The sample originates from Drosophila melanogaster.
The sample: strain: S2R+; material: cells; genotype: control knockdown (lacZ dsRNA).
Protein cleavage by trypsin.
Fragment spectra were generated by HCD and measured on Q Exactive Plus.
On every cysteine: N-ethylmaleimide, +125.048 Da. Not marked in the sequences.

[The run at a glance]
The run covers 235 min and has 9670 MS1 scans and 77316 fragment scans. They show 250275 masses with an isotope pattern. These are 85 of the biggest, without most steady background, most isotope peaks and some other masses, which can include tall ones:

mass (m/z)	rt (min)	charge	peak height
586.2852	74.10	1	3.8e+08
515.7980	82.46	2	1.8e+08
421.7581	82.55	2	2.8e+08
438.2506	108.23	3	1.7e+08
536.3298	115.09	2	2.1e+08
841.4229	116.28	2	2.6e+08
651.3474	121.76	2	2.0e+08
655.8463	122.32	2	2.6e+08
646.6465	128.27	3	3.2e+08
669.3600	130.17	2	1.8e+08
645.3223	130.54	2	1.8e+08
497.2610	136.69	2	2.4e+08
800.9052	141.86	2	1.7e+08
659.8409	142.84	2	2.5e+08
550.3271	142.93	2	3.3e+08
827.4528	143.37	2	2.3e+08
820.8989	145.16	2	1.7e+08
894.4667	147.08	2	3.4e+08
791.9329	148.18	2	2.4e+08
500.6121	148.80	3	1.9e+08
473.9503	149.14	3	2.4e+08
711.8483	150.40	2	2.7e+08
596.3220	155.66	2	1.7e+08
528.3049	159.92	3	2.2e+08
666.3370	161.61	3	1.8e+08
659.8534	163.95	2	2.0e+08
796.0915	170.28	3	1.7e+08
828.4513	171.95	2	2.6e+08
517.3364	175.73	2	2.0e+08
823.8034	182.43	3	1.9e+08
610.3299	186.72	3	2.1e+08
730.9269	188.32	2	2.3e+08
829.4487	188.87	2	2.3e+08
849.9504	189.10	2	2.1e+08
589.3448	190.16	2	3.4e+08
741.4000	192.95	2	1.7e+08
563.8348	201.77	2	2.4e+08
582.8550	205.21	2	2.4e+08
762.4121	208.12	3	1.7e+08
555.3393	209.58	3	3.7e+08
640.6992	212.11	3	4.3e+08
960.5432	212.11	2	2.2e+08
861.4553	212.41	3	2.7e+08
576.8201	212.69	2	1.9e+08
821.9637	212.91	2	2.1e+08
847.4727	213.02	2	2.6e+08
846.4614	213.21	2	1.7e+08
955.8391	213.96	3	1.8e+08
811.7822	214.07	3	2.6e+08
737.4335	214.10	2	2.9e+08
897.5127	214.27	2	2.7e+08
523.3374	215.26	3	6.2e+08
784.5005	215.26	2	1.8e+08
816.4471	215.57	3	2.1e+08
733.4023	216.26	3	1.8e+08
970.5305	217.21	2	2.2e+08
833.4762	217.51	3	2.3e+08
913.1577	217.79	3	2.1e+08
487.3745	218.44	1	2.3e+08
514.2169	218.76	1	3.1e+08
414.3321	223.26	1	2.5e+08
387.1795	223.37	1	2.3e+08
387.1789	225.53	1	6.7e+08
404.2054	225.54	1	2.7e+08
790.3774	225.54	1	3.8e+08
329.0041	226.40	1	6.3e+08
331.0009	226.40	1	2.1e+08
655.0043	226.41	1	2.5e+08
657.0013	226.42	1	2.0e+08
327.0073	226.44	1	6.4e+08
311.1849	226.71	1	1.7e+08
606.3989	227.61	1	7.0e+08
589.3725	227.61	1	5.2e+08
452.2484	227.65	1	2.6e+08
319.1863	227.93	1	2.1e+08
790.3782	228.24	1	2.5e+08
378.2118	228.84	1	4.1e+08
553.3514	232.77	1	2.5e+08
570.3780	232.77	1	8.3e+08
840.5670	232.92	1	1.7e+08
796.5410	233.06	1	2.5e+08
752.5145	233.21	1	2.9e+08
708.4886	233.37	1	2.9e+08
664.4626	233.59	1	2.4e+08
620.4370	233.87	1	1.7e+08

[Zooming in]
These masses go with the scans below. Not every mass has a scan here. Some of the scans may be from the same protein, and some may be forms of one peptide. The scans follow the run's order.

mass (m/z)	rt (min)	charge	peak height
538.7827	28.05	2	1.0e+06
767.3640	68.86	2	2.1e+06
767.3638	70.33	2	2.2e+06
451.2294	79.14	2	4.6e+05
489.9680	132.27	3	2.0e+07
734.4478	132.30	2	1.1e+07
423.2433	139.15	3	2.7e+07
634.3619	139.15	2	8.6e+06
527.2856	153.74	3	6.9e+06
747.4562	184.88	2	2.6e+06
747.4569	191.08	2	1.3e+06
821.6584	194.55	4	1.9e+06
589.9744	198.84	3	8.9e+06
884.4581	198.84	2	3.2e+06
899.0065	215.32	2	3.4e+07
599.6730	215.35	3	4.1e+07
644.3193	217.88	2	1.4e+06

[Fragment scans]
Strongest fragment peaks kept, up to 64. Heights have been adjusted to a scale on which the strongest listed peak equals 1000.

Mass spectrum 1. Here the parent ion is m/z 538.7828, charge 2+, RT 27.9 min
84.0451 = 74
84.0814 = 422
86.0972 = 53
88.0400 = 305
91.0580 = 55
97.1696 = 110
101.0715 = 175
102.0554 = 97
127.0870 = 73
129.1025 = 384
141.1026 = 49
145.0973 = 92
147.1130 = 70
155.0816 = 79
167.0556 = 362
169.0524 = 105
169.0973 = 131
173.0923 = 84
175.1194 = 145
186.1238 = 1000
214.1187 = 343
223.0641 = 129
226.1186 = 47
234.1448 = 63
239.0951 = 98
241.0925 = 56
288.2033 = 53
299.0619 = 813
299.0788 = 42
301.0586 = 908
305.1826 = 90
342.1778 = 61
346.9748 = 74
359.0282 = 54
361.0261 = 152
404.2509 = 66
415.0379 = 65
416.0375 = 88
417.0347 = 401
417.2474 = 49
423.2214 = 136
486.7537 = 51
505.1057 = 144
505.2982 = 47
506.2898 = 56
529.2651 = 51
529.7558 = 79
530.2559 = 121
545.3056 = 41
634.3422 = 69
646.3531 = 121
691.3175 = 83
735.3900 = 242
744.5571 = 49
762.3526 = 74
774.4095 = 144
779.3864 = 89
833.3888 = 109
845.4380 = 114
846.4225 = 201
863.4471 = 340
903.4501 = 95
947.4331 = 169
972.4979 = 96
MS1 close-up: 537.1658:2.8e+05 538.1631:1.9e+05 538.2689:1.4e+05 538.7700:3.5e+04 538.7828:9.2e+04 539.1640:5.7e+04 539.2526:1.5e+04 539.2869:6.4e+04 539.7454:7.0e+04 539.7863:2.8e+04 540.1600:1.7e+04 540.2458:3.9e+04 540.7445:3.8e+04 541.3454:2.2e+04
Identified fragments: E-H2O immonium 84.0451; K-NH3 immonium 84.0814; Q immonium 101.0715; E immonium 102.0554; y1-H2O 129.1025; y1 147.1130; a2 186.1238; b2 214.1187; y2 234.1448; y3 305.1826; b3 342.1778; y4 404.2509; y8-H2O(2+) 423.2214; y5 505.2982; y6 634.3422; y7 735.3900; y8-H2O 845.4380; y8-NH3 846.4225; y8 863.4471
Best hit: NVQTETVASK [0.99]

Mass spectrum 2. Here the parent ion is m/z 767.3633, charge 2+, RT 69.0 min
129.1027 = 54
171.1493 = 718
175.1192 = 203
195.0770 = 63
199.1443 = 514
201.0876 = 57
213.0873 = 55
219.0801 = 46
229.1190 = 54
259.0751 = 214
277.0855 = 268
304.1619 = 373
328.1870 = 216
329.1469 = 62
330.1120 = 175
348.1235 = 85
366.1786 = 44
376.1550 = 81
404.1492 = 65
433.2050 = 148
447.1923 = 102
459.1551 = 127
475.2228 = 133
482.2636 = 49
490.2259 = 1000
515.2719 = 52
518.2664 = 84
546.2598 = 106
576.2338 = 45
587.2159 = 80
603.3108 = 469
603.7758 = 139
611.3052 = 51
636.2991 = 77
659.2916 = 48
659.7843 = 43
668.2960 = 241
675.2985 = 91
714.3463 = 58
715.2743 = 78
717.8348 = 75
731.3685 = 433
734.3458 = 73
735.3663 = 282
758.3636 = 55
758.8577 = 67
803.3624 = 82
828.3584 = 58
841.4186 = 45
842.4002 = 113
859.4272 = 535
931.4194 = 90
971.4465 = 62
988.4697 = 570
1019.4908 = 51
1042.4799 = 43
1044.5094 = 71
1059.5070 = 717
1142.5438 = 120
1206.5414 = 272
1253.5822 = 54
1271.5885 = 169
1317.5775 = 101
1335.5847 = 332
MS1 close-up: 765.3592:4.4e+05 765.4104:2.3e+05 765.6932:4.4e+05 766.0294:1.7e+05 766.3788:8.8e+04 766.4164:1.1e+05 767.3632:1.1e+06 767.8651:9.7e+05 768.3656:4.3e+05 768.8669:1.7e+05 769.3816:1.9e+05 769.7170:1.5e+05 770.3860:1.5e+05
Identified fragments: a2 171.1493; y1 175.1192; b2 199.1443; AE internal 201.0876; M(ox)A internal 219.0801; VE internal 229.1190; EM(ox)-H2O internal 259.0751; EM(ox) internal 277.0855; y2 304.1619; b3 328.1870; AEQ internal 329.1469; EM(ox)A-H2O internal 330.1120; EM(ox)A internal 348.1235; VEM(ox) internal 376.1550; y3 433.2050; VEM(ox)A internal 447.1923; b4 475.2228; b5-CH4SO 482.2636; y4 490.2259; a5 518.2664; b5 546.2598; y5 603.3108; y10(2+) 603.7758; b6-CH4SO 611.3052; y11-CH4SO(2+) 636.2991; y11-H2O(2+) 659.2916; y11-NH3(2+) 659.7843; y11(2+) 668.2960; b6 675.2985; y6-NH3 714.3463; y12(2+) 717.8348; y6 731.3685; parent-CH4SO(2+) 735.3663; parent-H2O(2+) 758.3636; parent-NH3(2+) 758.8577; b7 803.3624; y7-H2O 841.4186; y7-NH3 842.4002; y7 859.4272; b8 931.4194; y8-NH3 971.4465; y8 988.4697; y9-NH3 1042.4799; b9 1044.5094; y9 1059.5070; y10-CH4SO 1142.5438; y10 1206.5414; y11-CH4SO 1271.5885; y11-H2O 1317.5775; y11 1335.5847
Best hit: VVEM(ox)AEQQLGEER [0.99]

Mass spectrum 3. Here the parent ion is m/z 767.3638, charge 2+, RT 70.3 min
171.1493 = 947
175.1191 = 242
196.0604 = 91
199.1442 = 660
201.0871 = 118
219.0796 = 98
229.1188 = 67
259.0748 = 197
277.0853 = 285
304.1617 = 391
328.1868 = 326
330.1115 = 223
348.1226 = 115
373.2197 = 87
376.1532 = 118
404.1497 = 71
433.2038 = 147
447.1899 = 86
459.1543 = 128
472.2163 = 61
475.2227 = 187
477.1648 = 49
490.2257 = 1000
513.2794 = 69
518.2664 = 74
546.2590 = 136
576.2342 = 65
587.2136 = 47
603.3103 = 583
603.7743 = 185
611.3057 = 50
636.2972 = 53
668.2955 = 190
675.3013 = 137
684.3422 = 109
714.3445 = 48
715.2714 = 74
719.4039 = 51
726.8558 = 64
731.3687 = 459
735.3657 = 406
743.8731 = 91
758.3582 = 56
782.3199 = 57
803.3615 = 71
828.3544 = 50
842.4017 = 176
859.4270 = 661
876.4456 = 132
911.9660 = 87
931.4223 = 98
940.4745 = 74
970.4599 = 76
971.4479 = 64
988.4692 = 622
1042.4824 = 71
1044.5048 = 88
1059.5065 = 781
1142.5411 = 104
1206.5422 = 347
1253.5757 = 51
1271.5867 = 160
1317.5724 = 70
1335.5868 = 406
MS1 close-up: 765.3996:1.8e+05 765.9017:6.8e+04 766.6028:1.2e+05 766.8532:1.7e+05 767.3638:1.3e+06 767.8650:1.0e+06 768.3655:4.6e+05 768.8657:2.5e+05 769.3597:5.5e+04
Same precursor as scan 2. Recurring here: that scan's y6, y7, y8, y9, y10, y10(2+), y11 and y11(2+).
Identified fragments: a2 171.1493; y1 175.1191; b2 199.1442; AE internal 201.0871; M(ox)A internal 219.0796; VE internal 229.1188; EM(ox)-H2O internal 259.0748; EM(ox) internal 277.0853; y2 304.1617; b3 328.1868; EM(ox)A-H2O internal 330.1115; EM(ox)A internal 348.1226; VEM(ox) internal 376.1532; y3 433.2038; VEM(ox)A internal 447.1899; y4-H2O 472.2163; b4 475.2227; EM(ox)AE internal 477.1648; y4 490.2257; a5 518.2664; b5 546.2590; y5 603.3103; y10(2+) 603.7743; b6-CH4SO 611.3057; y11-CH4SO(2+) 636.2972; y11(2+) 668.2955; b6 675.3013; y6-NH3 714.3445; y6 731.3687; parent-CH4SO(2+) 735.3657; parent-H2O(2+) 758.3582; b7 803.3615; y7-NH3 842.4017; y7 859.4270; b8 931.4223; y8-H2O 970.4599; y8-NH3 971.4479; y8 988.4692; y9-NH3 1042.4824; b9 1044.5048; y9 1059.5065; y10-CH4SO 1142.5411; y10 1206.5422; y11-CH4SO 1271.5867; y11-H2O 1317.5724; y11 1335.5868
Best hit: VVEM(ox)AEQQLGEER [0.99]

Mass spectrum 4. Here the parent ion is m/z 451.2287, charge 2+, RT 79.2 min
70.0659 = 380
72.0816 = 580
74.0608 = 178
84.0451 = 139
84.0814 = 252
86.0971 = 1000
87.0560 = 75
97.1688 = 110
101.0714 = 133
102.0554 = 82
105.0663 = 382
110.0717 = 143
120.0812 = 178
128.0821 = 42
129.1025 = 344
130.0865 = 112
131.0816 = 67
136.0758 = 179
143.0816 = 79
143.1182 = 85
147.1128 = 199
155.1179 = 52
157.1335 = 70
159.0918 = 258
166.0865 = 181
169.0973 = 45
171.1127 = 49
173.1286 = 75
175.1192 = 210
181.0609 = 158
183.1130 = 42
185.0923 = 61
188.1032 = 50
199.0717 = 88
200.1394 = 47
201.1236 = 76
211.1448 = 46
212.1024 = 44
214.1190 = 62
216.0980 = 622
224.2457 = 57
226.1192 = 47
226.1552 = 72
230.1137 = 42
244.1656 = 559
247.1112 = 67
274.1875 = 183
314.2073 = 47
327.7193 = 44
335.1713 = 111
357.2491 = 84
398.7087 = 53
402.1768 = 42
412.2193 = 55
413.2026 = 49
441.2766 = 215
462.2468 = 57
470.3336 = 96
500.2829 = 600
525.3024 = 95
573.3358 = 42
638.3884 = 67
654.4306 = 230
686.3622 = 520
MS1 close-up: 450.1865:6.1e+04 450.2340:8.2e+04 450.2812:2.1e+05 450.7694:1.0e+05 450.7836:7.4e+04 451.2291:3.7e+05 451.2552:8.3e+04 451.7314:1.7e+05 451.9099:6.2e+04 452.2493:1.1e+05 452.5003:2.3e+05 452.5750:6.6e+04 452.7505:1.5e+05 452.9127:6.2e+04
Identified fragments: P immonium 70.0659; V immonium 72.0816; E-H2O immonium 84.0451; Q immonium 101.0714; E immonium 102.0554; W immonium 159.0918; y1 175.1192; a2 188.1032; b2-NH3 199.0717; b2 216.0980; y2 274.1875; y5-NH3(2+) 335.1713; y6-H2O(2+) 398.7087; b3 402.1768; y4 500.2829; y5 686.3622
Best hit: SQWPEVR [0.50]

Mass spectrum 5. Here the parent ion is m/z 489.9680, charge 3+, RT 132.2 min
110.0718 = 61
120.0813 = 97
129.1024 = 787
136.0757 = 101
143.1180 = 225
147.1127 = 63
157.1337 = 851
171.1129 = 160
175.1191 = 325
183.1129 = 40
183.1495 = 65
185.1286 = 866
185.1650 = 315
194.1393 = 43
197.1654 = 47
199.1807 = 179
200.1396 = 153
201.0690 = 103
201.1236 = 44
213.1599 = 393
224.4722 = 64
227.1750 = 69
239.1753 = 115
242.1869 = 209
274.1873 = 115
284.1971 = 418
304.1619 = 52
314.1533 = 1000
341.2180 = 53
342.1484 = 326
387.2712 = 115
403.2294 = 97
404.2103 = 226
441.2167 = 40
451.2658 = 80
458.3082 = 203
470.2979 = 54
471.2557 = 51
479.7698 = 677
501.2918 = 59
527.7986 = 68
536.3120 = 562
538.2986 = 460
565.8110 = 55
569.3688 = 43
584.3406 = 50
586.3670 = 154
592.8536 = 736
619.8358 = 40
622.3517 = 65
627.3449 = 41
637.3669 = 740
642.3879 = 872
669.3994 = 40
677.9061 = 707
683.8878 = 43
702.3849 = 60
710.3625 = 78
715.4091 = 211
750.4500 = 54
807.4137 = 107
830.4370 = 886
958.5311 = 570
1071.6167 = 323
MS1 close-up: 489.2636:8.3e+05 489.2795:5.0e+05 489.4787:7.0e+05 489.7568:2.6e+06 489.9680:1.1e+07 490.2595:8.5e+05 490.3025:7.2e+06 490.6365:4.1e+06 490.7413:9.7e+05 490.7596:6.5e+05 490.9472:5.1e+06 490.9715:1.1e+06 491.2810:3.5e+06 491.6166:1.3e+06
Identified fragments: AV-CO internal 143.1180; a2 157.1337; AV internal 171.1129; y1 175.1191; b2 185.1286; VL-CO internal 185.1650; y3(2+) 194.1393; LL-CO internal 199.1807; VL internal 213.1599; LL internal 227.1750; LK internal 242.1869; y2 274.1873; b3 284.1971; y3 387.2712; y4 458.3082; LLKD internal 470.2979; y8-NH3(2+) 471.2557; y8(2+) 479.7698; y9-NH3(2+) 527.7986; y9(2+) 536.3120; y10-NH3(2+) 584.3406; y5 586.3670; y10(2+) 592.8536; y11(2+) 642.3879; y12-NH3(2+) 669.3994; y12(2+) 677.9061; y6 715.4091; y7 830.4370; y8 958.5311; y9 1071.6167
Best hit: IAVLLKDEQALVR [0.99]

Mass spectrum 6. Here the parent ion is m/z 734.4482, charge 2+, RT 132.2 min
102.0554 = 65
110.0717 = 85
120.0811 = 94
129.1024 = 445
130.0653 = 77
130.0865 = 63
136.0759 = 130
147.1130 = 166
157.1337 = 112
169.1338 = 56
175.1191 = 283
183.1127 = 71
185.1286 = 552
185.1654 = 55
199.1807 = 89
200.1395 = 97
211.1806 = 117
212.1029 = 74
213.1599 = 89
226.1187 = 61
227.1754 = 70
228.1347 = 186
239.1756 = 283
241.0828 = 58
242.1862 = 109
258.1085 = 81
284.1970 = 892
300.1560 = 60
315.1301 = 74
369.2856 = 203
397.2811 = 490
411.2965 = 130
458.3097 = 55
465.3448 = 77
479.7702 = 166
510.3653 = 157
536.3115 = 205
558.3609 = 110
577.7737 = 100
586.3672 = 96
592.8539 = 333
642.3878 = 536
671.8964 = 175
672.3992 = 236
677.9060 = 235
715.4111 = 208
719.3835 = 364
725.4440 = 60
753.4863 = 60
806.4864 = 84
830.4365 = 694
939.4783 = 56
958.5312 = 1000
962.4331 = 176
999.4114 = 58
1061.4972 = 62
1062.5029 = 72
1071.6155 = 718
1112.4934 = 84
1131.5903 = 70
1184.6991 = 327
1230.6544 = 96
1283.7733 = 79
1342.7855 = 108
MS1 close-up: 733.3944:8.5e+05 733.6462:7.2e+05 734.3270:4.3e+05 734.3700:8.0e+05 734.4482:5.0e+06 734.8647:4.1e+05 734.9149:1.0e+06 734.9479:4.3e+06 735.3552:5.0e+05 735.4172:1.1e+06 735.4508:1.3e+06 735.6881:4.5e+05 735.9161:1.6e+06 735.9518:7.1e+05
The same neutral mass as scan 5, in a different charge state and at about the same time. Recurring here: scan 5's y7, y8, y8(2+), y9, y9(2+), y10(2+), y11(2+) and y12(2+).
Identified fragments: E immonium 102.0554; a2 157.1337; y1 175.1191; b2 185.1286; VL-CO internal 185.1654; LL-CO internal 199.1807; VL internal 213.1599; LL internal 227.1754; LK internal 242.1862; EQ internal 258.1085; b3 284.1970; a4 369.2856; b4 397.2811; y4 458.3097; y8(2+) 479.7702; b5 510.3653; y9(2+) 536.3115; y5 586.3672; y10(2+) 592.8539; y11(2+) 642.3878; y12(2+) 677.9060; y6 715.4111; parent-H2O(2+) 725.4440; b7 753.4863; y7 830.4365; y8 958.5312; y9 1071.6155; y10 1184.6991; y11 1283.7733
Best hit: IAVLLKDEQALVR [0.99]

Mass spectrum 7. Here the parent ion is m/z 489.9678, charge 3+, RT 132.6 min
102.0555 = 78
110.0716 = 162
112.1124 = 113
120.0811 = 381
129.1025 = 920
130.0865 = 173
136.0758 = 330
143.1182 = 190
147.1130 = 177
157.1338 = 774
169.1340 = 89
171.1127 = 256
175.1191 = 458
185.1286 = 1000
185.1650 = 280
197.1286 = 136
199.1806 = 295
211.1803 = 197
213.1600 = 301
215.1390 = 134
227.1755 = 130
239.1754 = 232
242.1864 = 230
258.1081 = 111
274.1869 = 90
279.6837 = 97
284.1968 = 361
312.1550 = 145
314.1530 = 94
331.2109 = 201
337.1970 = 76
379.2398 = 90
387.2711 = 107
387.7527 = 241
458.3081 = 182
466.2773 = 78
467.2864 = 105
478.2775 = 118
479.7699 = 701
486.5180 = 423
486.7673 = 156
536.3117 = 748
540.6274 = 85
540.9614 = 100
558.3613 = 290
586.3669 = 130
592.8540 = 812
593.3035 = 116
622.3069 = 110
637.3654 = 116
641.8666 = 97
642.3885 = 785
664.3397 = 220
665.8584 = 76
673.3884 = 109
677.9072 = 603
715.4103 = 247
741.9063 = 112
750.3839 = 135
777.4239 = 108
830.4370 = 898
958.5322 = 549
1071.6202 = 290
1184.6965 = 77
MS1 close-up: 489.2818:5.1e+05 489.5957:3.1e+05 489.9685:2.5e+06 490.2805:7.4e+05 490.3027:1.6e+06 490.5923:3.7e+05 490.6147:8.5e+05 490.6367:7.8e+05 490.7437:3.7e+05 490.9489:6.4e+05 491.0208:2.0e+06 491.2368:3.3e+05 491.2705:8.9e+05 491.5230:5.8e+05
The same neutral mass as scan 6, at another charge and at about the same time. The peaks in common include scan 6's y8, y8(2+), y9, y9(2+), y10, y10(2+), y11(2+) and y12(2+).
Identified fragments: E immonium 102.0555; AV-CO internal 143.1182; a2 157.1338; AV internal 171.1127; y1 175.1191; b2 185.1286; VL-CO internal 185.1650; LL-CO internal 199.1806; VL internal 213.1600; LL internal 227.1755; LK internal 242.1864; EQ internal 258.1081; y2 274.1869; b3 284.1968; y3 387.2711; y4 458.3081; y8(2+) 479.7699; y9(2+) 536.3117; y5 586.3669; y10(2+) 592.8540; y11(2+) 642.3885; y12(2+) 677.9072; y6 715.4103; y7 830.4370; y8 958.5322; y9 1071.6202; y10 1184.6965
Best hit: IAVLLKDEQALVR [0.99]

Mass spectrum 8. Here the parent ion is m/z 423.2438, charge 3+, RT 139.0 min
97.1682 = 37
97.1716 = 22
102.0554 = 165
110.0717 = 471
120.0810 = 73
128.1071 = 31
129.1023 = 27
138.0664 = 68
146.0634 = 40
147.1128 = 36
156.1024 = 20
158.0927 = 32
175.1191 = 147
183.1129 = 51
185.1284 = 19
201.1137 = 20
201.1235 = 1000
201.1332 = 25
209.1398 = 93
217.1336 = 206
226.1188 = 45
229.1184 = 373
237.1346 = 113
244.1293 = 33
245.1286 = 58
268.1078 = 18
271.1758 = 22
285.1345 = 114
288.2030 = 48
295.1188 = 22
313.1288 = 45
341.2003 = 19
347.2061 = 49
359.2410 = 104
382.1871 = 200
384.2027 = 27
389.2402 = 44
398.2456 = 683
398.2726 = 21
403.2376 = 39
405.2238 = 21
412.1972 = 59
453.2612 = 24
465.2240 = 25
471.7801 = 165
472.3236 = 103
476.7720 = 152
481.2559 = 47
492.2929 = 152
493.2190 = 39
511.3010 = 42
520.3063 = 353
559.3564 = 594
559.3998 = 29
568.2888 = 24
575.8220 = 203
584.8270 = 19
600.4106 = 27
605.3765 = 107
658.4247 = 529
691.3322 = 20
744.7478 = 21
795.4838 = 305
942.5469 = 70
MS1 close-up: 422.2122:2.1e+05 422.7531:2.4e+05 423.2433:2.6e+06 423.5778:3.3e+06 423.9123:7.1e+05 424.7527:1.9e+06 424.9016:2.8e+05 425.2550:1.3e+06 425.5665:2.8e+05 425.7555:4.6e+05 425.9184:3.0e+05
Identified fragments: E immonium 102.0554; H immonium 110.0717; F immonium 120.0810; y1-NH3 158.0927; y1 175.1191; LA internal 185.1284; a2 201.1235; HV-CO internal 209.1398; PF-CO internal 217.1336; b2 229.1184; HV internal 237.1346; PF internal 245.1286; y2-NH3 271.1758; FH internal 285.1345; y2 288.2030; y9(3+) 347.2061; y3 359.2410; PFH internal 382.1871; FHV internal 384.2027; y7-H2O(2+) 389.2402; y7(2+) 398.2456; y8(2+) 471.7801; y4 472.3236; PFHV internal 481.2559; y9-H2O(2+) 511.3010; y9(2+) 520.3063; y5 559.3564; PFHVS internal 568.2888; y10-H2O(2+) 575.8220; y10(2+) 584.8270; y6 658.4247; y7 795.4838; y8 942.5469
Best hit: VEPFHVSLAIR [0.99]

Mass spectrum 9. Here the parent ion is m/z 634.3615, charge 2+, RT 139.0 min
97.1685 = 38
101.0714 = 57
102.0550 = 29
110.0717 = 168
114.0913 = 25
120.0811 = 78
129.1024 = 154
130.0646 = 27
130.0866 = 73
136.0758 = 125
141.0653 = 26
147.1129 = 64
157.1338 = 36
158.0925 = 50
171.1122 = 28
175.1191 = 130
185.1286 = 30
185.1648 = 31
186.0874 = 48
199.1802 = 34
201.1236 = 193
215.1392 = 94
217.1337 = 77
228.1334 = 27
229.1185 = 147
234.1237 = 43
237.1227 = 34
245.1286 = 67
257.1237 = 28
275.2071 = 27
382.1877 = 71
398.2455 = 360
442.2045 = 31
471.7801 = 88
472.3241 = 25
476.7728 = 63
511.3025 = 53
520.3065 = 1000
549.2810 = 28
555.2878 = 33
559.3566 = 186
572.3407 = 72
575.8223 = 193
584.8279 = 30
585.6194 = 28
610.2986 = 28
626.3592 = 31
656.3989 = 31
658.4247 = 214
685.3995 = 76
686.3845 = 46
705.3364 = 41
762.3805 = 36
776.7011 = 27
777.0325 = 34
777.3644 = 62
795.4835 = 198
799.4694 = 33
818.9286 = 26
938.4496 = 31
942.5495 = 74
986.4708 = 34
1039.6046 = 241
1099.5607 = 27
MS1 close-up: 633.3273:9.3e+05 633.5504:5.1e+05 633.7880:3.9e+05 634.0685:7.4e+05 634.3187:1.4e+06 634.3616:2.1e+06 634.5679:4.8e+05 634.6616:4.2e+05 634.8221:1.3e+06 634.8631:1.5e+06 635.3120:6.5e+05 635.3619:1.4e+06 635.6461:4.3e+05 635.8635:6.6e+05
The same neutral mass as scan 8, in a different charge state and at about the same time. The peaks in common include scan 8's y5, y6, y7, y7(2+), y8, y8(2+), y9(2+) and y10(2+).
Identified fragments: E immonium 102.0550; H immonium 110.0717; F immonium 120.0811; LA-CO internal 157.1338; y1-NH3 158.0925; y1 175.1191; LA internal 185.1286; a2 201.1236; PF-CO internal 217.1337; b2 229.1185; PF internal 245.1286; PFH internal 382.1877; y7(2+) 398.2455; y8(2+) 471.7801; y4 472.3241; y9-H2O(2+) 511.3025; y9(2+) 520.3065; y5 559.3566; y10-H2O(2+) 575.8223; y10(2+) 584.8279; b5 610.2986; y6 658.4247; y7 795.4835; y8 942.5495; y9 1039.6046
Best hit: VEPFHVSLAIR [0.99]

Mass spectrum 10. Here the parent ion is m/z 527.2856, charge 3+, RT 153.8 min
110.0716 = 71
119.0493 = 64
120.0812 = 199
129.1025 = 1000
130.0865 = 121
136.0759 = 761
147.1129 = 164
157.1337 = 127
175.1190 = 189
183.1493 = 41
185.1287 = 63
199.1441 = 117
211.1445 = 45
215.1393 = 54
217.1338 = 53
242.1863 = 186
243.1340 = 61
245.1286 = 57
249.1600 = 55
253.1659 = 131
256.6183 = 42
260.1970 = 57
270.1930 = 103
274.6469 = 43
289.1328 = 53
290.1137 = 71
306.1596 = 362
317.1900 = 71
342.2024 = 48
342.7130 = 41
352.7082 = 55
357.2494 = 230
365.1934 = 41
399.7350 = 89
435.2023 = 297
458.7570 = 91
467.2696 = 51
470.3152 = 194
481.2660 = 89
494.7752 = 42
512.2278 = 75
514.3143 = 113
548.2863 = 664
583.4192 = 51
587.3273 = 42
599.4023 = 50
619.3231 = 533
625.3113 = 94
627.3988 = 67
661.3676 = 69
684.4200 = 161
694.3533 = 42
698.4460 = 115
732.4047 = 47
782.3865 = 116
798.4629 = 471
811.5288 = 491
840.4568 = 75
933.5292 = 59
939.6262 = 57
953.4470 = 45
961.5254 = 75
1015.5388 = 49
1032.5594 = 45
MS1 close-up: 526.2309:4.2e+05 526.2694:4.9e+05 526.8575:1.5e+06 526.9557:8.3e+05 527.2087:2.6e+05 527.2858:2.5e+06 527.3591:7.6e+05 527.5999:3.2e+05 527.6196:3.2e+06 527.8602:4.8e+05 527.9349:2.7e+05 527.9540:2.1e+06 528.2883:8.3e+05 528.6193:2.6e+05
Identified fragments: F immonium 120.0812; Y immonium 136.0759; AL-CO internal 157.1337; y1 175.1190; AL internal 185.1287; LE-CO internal 215.1393; PF-CO internal 217.1338; LE internal 243.1340; PF internal 245.1286; b2-NH3 253.1659; b2 270.1930; y4(2+) 274.6469; y2-NH3 289.1328; y2 306.1596; b6(2+) 342.7130; b7(2+) 399.7350; y3 435.2023; b8(2+) 481.2660; b4 514.3143; y4 548.2863; a5 599.4023; y5 619.3231; b5 627.3988; b6 684.4200; y6 782.3865; b7 798.4629; a8 933.5292; y8 953.4470; b8 961.5254; b9-NH3 1015.5388; b9 1032.5594
Best hit: IRPFLGNYALEMR [0.99]

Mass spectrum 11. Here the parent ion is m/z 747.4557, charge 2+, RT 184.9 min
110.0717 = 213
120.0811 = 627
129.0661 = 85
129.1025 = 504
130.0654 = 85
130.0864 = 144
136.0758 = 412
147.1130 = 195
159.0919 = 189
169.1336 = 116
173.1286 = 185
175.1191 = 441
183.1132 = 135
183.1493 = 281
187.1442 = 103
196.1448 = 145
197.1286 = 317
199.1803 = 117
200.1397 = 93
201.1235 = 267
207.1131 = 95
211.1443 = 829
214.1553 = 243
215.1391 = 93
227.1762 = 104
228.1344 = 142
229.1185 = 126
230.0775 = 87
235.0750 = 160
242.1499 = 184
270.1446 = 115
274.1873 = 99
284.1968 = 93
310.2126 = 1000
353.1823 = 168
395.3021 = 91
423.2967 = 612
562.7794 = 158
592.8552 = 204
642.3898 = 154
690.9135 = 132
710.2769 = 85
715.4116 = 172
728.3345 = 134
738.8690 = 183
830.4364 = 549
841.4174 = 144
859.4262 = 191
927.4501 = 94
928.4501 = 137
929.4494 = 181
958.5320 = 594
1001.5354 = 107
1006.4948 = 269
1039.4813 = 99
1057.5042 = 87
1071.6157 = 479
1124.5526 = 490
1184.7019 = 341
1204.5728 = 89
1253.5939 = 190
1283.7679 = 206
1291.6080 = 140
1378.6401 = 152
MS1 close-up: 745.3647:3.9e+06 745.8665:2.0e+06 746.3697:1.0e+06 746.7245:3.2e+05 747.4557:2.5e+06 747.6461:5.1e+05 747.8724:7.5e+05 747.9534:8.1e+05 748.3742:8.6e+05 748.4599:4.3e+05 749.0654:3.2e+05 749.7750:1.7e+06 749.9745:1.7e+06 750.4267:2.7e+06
Against scan 5, this peptide measures about 26.01 Da heavier. Recurring here: that scan's y1, y2, y6, y7, y8, y9, y10(2+) and y11(2+). Shifted by that mass: that scan's b2 to 211.1443, b3 to 310.2126.
Identified fragments: y1 175.1191; a2 183.1493; LL-CO internal 199.1803; b2 211.1443; LL internal 227.1762; y2 274.1873; AVL internal 284.1968; b3 310.2126; a4 395.3021; b4 423.2967; y10(2+) 592.8552; y11(2+) 642.3898; y6 715.4116; y7 830.4364; y8 958.5320; y9 1071.6157; y10 1184.7019; y11 1283.7679
Best hit: (+26)-IAVLLKDEQALVR [0.55]

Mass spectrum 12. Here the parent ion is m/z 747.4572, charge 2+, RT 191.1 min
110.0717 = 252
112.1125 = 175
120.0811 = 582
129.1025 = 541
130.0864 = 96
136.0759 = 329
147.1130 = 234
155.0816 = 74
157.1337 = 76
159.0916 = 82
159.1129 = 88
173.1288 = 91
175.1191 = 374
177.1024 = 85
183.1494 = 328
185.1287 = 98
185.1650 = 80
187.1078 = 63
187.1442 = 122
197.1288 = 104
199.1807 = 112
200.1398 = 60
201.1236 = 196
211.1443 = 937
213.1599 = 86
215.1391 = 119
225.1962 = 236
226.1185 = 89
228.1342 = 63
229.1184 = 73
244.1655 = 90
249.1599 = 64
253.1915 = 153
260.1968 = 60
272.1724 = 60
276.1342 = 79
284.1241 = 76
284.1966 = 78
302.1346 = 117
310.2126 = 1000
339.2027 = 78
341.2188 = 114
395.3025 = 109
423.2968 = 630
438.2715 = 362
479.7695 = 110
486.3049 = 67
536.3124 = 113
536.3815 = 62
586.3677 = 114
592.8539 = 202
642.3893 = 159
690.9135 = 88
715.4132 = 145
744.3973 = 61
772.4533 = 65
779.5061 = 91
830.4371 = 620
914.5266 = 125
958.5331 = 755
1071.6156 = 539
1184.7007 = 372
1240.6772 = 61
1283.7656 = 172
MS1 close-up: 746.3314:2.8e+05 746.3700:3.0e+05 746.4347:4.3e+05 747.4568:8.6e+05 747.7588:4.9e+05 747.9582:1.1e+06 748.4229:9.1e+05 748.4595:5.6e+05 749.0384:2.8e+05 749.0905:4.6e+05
Relative to scan 5, the neutral mass is about 26.02 Da heavier. Shared peaks include that scan's y6, y7, y8, y8(2+), y9, y9(2+), y10(2+) and y11(2+). Shifted by that mass: that scan's b2 to 211.1443, b3 to 310.2126.
Identified fragments: a1 112.1125; AL-CO internal 157.1337; y1 175.1191; a2 183.1494; AL internal 185.1287; VL-CO internal 185.1650; b2 211.1443; VL internal 213.1599; AVL internal 284.1966; b3 310.2126; a4 395.3025; b4 423.2968; y8(2+) 479.7695; y9(2+) 536.3124; b5 536.3815; y5 586.3677; y10(2+) 592.8539; y11(2+) 642.3893; y6 715.4132; b7 779.5061; y7 830.4371; y8 958.5331; y9 1071.6156; y10 1184.7007; y11 1283.7656
Best hit: (+26)-IAVLLKDEQALVR [0.70]

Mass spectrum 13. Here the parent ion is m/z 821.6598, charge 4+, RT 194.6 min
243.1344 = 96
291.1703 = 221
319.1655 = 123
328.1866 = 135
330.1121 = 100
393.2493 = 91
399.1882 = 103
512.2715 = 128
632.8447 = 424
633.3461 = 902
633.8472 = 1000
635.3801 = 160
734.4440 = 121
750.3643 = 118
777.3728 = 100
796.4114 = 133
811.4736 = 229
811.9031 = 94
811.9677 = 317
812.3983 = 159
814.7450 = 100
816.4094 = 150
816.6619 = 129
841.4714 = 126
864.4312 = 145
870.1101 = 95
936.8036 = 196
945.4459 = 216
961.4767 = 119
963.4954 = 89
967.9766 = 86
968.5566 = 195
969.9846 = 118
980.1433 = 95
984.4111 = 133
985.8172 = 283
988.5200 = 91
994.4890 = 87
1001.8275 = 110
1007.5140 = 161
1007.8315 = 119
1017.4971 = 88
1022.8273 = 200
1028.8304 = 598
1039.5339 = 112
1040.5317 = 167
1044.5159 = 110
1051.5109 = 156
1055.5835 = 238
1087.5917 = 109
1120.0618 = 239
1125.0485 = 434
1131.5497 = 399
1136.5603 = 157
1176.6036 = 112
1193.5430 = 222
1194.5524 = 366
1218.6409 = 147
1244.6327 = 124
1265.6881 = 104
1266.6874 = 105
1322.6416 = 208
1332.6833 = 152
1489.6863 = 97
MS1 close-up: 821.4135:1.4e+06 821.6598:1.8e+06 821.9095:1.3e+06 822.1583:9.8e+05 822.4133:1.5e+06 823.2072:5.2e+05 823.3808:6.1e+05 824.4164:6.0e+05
Identified fragments: b3 328.1866; y3 393.2493; y5 635.3801; y6 734.4440; y22(3+) 870.1101; y24(3+) 936.8036; y25(3+) 985.8172; y26(3+) 1028.8304; y9 1055.5835; y19(2+) 1120.0618; y20(2+) 1176.6036; y10 1218.6409; y11 1332.6833
Best hit: VVEM(ox)AEQQLGEERGHQLNYSSFVLEFVK at M+1 [0.90]

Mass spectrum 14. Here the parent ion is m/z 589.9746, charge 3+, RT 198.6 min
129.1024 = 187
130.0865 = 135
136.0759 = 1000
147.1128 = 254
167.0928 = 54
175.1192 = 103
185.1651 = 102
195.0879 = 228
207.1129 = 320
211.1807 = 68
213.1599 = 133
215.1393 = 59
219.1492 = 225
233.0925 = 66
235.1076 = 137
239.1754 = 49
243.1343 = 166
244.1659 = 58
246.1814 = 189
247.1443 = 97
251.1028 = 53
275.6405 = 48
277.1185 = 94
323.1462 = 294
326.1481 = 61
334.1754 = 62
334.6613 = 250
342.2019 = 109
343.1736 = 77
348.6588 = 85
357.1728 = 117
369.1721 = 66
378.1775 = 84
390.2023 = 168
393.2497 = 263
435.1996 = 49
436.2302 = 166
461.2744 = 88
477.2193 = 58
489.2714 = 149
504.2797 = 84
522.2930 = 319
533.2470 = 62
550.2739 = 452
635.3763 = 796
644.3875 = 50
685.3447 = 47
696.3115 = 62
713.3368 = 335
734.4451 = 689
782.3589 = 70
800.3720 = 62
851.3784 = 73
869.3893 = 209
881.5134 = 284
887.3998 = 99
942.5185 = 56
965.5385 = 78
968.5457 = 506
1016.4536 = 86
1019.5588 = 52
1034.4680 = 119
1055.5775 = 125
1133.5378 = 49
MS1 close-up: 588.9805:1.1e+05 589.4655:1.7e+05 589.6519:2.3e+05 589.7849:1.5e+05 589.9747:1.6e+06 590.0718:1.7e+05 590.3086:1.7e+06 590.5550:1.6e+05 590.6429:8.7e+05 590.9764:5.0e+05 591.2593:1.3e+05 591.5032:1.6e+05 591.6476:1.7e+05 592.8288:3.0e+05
Identified fragments: y1-H2O 129.1024; y1-NH3 130.0865; Y immonium 136.0759; y1 147.1128; a2 167.0928; VL-CO internal 185.1651; b2 195.0879; SF-CO internal 207.1129; VL internal 213.1599; LE-CO internal 215.1393; FV-CO internal 219.1492; YS-H2O internal 233.0925; SF internal 235.1076; LE internal 243.1343; y2 246.1814; FV internal 247.1443; YS internal 251.1028; b5(2+) 275.6405; EF internal 277.1185; b3 323.1462; SFV internal 334.1754; VLE internal 342.2019; b6-NH3(2+) 348.6588; b6(2+) 357.1728; LEF internal 390.2023; y3 393.2497; b8-H2O(2+) 435.1996; b4 436.2302; FVLE internal 489.2714; y4-H2O 504.2797; y4 522.2930; b5-NH3 533.2470; b5 550.2739; y5 635.3763; a6 685.3447; b6-NH3 696.3115; b6 713.3368; y6 734.4451; b7-H2O 782.3589; b7 800.3720; b8-H2O 869.3893; y7 881.5134; b8 887.3998; y8 968.5457; b9-H2O 1016.4536; b9 1034.4680; y9 1055.5775; b10 1133.5378
Best hit: GHQLNYSSFVLEFVK [0.99]

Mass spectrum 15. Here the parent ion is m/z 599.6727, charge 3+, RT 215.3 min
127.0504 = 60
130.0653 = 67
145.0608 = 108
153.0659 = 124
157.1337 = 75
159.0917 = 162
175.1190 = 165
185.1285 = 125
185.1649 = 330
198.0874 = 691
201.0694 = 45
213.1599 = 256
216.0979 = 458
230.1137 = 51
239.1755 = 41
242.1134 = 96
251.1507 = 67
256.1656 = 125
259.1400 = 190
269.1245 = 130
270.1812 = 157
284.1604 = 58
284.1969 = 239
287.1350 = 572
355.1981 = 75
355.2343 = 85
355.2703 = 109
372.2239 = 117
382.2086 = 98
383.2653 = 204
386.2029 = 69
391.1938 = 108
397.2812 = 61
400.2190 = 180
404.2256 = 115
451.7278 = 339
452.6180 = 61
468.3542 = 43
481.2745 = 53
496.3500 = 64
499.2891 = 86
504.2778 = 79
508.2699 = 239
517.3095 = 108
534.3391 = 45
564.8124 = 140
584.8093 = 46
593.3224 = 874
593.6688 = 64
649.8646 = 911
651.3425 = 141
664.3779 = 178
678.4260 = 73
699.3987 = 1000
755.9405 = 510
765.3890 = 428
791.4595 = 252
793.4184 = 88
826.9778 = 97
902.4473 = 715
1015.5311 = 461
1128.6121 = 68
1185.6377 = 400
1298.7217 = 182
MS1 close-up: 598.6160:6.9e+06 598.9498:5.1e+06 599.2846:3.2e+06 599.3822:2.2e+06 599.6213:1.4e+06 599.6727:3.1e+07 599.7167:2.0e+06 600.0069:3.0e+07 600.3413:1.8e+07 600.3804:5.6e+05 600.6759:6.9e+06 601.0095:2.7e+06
Identified fragments: b2-H2O 127.0504; b2 145.0608; AI-CO internal 157.1337; y1 175.1190; AI internal 185.1285; IV-CO internal 185.1649; b3-H2O 198.0874; IV internal 213.1599; b3 216.0979; SAA internal 230.1137; LH internal 251.1507; AAI internal 256.1656; a4 259.1400; b4-H2O 269.1245; VIG internal 270.1812; AIV internal 284.1969; b4 287.1350; AAIV internal 355.2343; a5 372.2239; b5-H2O 382.2086; IVIG internal 383.2653; y3 391.1938; AIVI internal 397.2812; b5 400.2190; y7(2+) 451.7278; b6-H2O 481.2745; b6 499.2891; y4 504.2778; y8(2+) 508.2699; y9(2+) 564.8124; y10-NH3(2+) 584.8093; y10(2+) 593.3224; parent-H2O(3+) 593.6688; y11(2+) 649.8646; y5 651.3425; y12(2+) 699.3987; y13(2+) 755.9405; y6 765.3890; y14(2+) 791.4595; y15(2+) 826.9778; y7 902.4473; y8 1015.5311; y9 1128.6121; y10 1185.6377; y11 1298.7217
Best hit: GSAAIVIGILHNFLSER [0.99]

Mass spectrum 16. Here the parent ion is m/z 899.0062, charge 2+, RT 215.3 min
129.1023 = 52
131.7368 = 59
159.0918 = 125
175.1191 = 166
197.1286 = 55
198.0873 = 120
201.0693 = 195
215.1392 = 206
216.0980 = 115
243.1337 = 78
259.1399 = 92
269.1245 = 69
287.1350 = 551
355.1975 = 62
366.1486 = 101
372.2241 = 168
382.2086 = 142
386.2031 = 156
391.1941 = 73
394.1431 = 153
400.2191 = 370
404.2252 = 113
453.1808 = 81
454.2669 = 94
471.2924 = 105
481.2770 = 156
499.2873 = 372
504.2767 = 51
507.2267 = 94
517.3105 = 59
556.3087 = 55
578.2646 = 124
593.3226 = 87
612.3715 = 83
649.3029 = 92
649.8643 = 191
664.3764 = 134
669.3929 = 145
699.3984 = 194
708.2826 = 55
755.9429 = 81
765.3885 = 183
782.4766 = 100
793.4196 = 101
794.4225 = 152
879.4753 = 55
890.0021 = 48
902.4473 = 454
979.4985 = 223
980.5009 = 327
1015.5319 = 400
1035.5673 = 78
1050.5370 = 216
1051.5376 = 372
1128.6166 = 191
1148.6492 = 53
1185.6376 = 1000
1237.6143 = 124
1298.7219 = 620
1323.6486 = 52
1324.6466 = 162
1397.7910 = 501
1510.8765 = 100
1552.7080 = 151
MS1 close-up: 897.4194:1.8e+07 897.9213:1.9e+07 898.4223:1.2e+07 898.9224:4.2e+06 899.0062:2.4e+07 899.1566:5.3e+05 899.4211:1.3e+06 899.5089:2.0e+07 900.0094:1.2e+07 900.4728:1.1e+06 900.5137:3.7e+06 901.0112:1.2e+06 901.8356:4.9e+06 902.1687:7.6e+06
The same neutral mass as scan 15, at another charge and at about the same time. Recurring here: that scan's y8, y9, y10, y10(2+), y11, y11(2+), y12(2+) and y13(2+).
Identified fragments: y1 175.1191; b3-H2O 198.0873; b3 216.0980; a4 259.1399; b4-H2O 269.1245; b4 287.1350; a5 372.2241; b5-H2O 382.2086; y3 391.1941; b5 400.2191; a6 471.2924; b6-H2O 481.2770; b6 499.2873; y4 504.2767; y10(2+) 593.3226; b7 612.3715; y11(2+) 649.8643; b8 669.3929; y12(2+) 699.3984; y13(2+) 755.9429; y6 765.3885; b9 782.4766; parent-H2O(2+) 890.0021; y7 902.4473; y8 1015.5319; y9 1128.6166; y10 1185.6376; y11 1298.7219; y12 1397.7910; y13 1510.8765
Best hit: GSAAIVIGILHNFLSER [0.99]
Further peaks fit a co-eluting peptide: EICSWAWEFLTQR [z=2] - b2 243.1337; y3 404.2252; y4 517.3105; y5 664.3764; y6 793.4196; y7 979.4985; y8 1050.5370; y10 1323.6486

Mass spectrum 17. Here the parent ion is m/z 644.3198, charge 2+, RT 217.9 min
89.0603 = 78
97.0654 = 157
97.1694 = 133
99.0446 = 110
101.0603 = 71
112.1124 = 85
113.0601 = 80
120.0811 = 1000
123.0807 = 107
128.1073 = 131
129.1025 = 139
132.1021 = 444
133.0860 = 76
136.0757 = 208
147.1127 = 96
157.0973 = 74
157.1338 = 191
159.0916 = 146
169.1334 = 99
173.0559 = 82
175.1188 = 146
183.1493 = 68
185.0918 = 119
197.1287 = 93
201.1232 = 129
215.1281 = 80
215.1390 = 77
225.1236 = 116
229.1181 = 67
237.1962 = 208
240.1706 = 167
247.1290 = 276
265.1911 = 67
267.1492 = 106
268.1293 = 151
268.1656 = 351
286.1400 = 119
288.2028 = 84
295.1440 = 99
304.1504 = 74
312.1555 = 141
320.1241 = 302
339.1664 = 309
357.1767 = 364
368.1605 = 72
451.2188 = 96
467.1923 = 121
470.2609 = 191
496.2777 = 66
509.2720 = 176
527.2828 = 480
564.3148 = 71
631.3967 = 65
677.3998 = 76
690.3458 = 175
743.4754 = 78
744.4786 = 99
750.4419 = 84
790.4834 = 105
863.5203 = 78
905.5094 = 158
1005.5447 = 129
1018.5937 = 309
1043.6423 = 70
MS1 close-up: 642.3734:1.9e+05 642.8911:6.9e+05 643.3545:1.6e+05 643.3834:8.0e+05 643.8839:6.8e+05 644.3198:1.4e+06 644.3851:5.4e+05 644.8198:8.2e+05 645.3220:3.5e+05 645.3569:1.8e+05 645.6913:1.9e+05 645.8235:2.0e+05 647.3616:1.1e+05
Identified fragments: F immonium 120.0811; y1 132.1021; Y immonium 136.0757; a2 157.0973; GD internal 173.0559; b2 185.0918; y2-H2O 229.1181; y2 247.1290; FF-CO internal 267.1492; b3-H2O 268.1293; b3 286.1400; FF internal 295.1440; y3 304.1504; FGD internal 320.1241; b4-H2O 339.1664; b4 357.1767; GYF internal 368.1605; y4 451.2188; FFGD internal 467.1923; b5 470.2609; b6-H2O 509.2720; b6 527.2828; b7 690.3458
Best hit: (ac)-AATALGYFFGDI [0.90]

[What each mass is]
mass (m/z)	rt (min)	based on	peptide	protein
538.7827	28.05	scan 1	NVQTETVASK	c11.1
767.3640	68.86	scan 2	VVEM(ox)AEQQLGEER	c11.1
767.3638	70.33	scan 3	VVEM(ox)AEQQLGEER	c11.1
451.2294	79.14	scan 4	SQWPEVR (only a guess)	c11.1, if the peptide is right
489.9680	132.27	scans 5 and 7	IAVLLKDEQALVR	c11.1
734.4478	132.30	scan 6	IAVLLKDEQALVR	c11.1
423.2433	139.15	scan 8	VEPFHVSLAIR	c11.1
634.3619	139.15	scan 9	VEPFHVSLAIR	c11.1
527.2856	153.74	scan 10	IRPFLGNYALEMR	c11.1
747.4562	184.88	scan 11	(+26)-IAVLLKDEQALVR (uncertain)	c11.1, if the peptide is right
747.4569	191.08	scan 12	(+26)-IAVLLKDEQALVR (uncertain)	c11.1, if the peptide is right
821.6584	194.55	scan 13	VVEM(ox)AEQQLGEERGHQLNYSSFVLEFVK at M+1	c11.1
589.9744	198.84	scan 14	GHQLNYSSFVLEFVK	c11.1
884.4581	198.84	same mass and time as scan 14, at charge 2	GHQLNYSSFVLEFVK	c11.1
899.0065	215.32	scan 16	GSAAIVIGILHNFLSER	c11.1
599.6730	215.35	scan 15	GSAAIVIGILHNFLSER	c11.1
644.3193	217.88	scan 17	(ac)-AATALGYFFGDI	c11.1

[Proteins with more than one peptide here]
- Scans 1, 2, 3, 5, 6, 7, 8, 9, 10, 13, 14, 15, 16 and 17: 9 peptides of C11.1, isoform A (c11.1, Q9W350). These scans cover residues 1538-1561, 1632-1659, 1689-1728 and 1731-1742 of its 1742 residues. Scans 4, 11 and 12 may belong here too.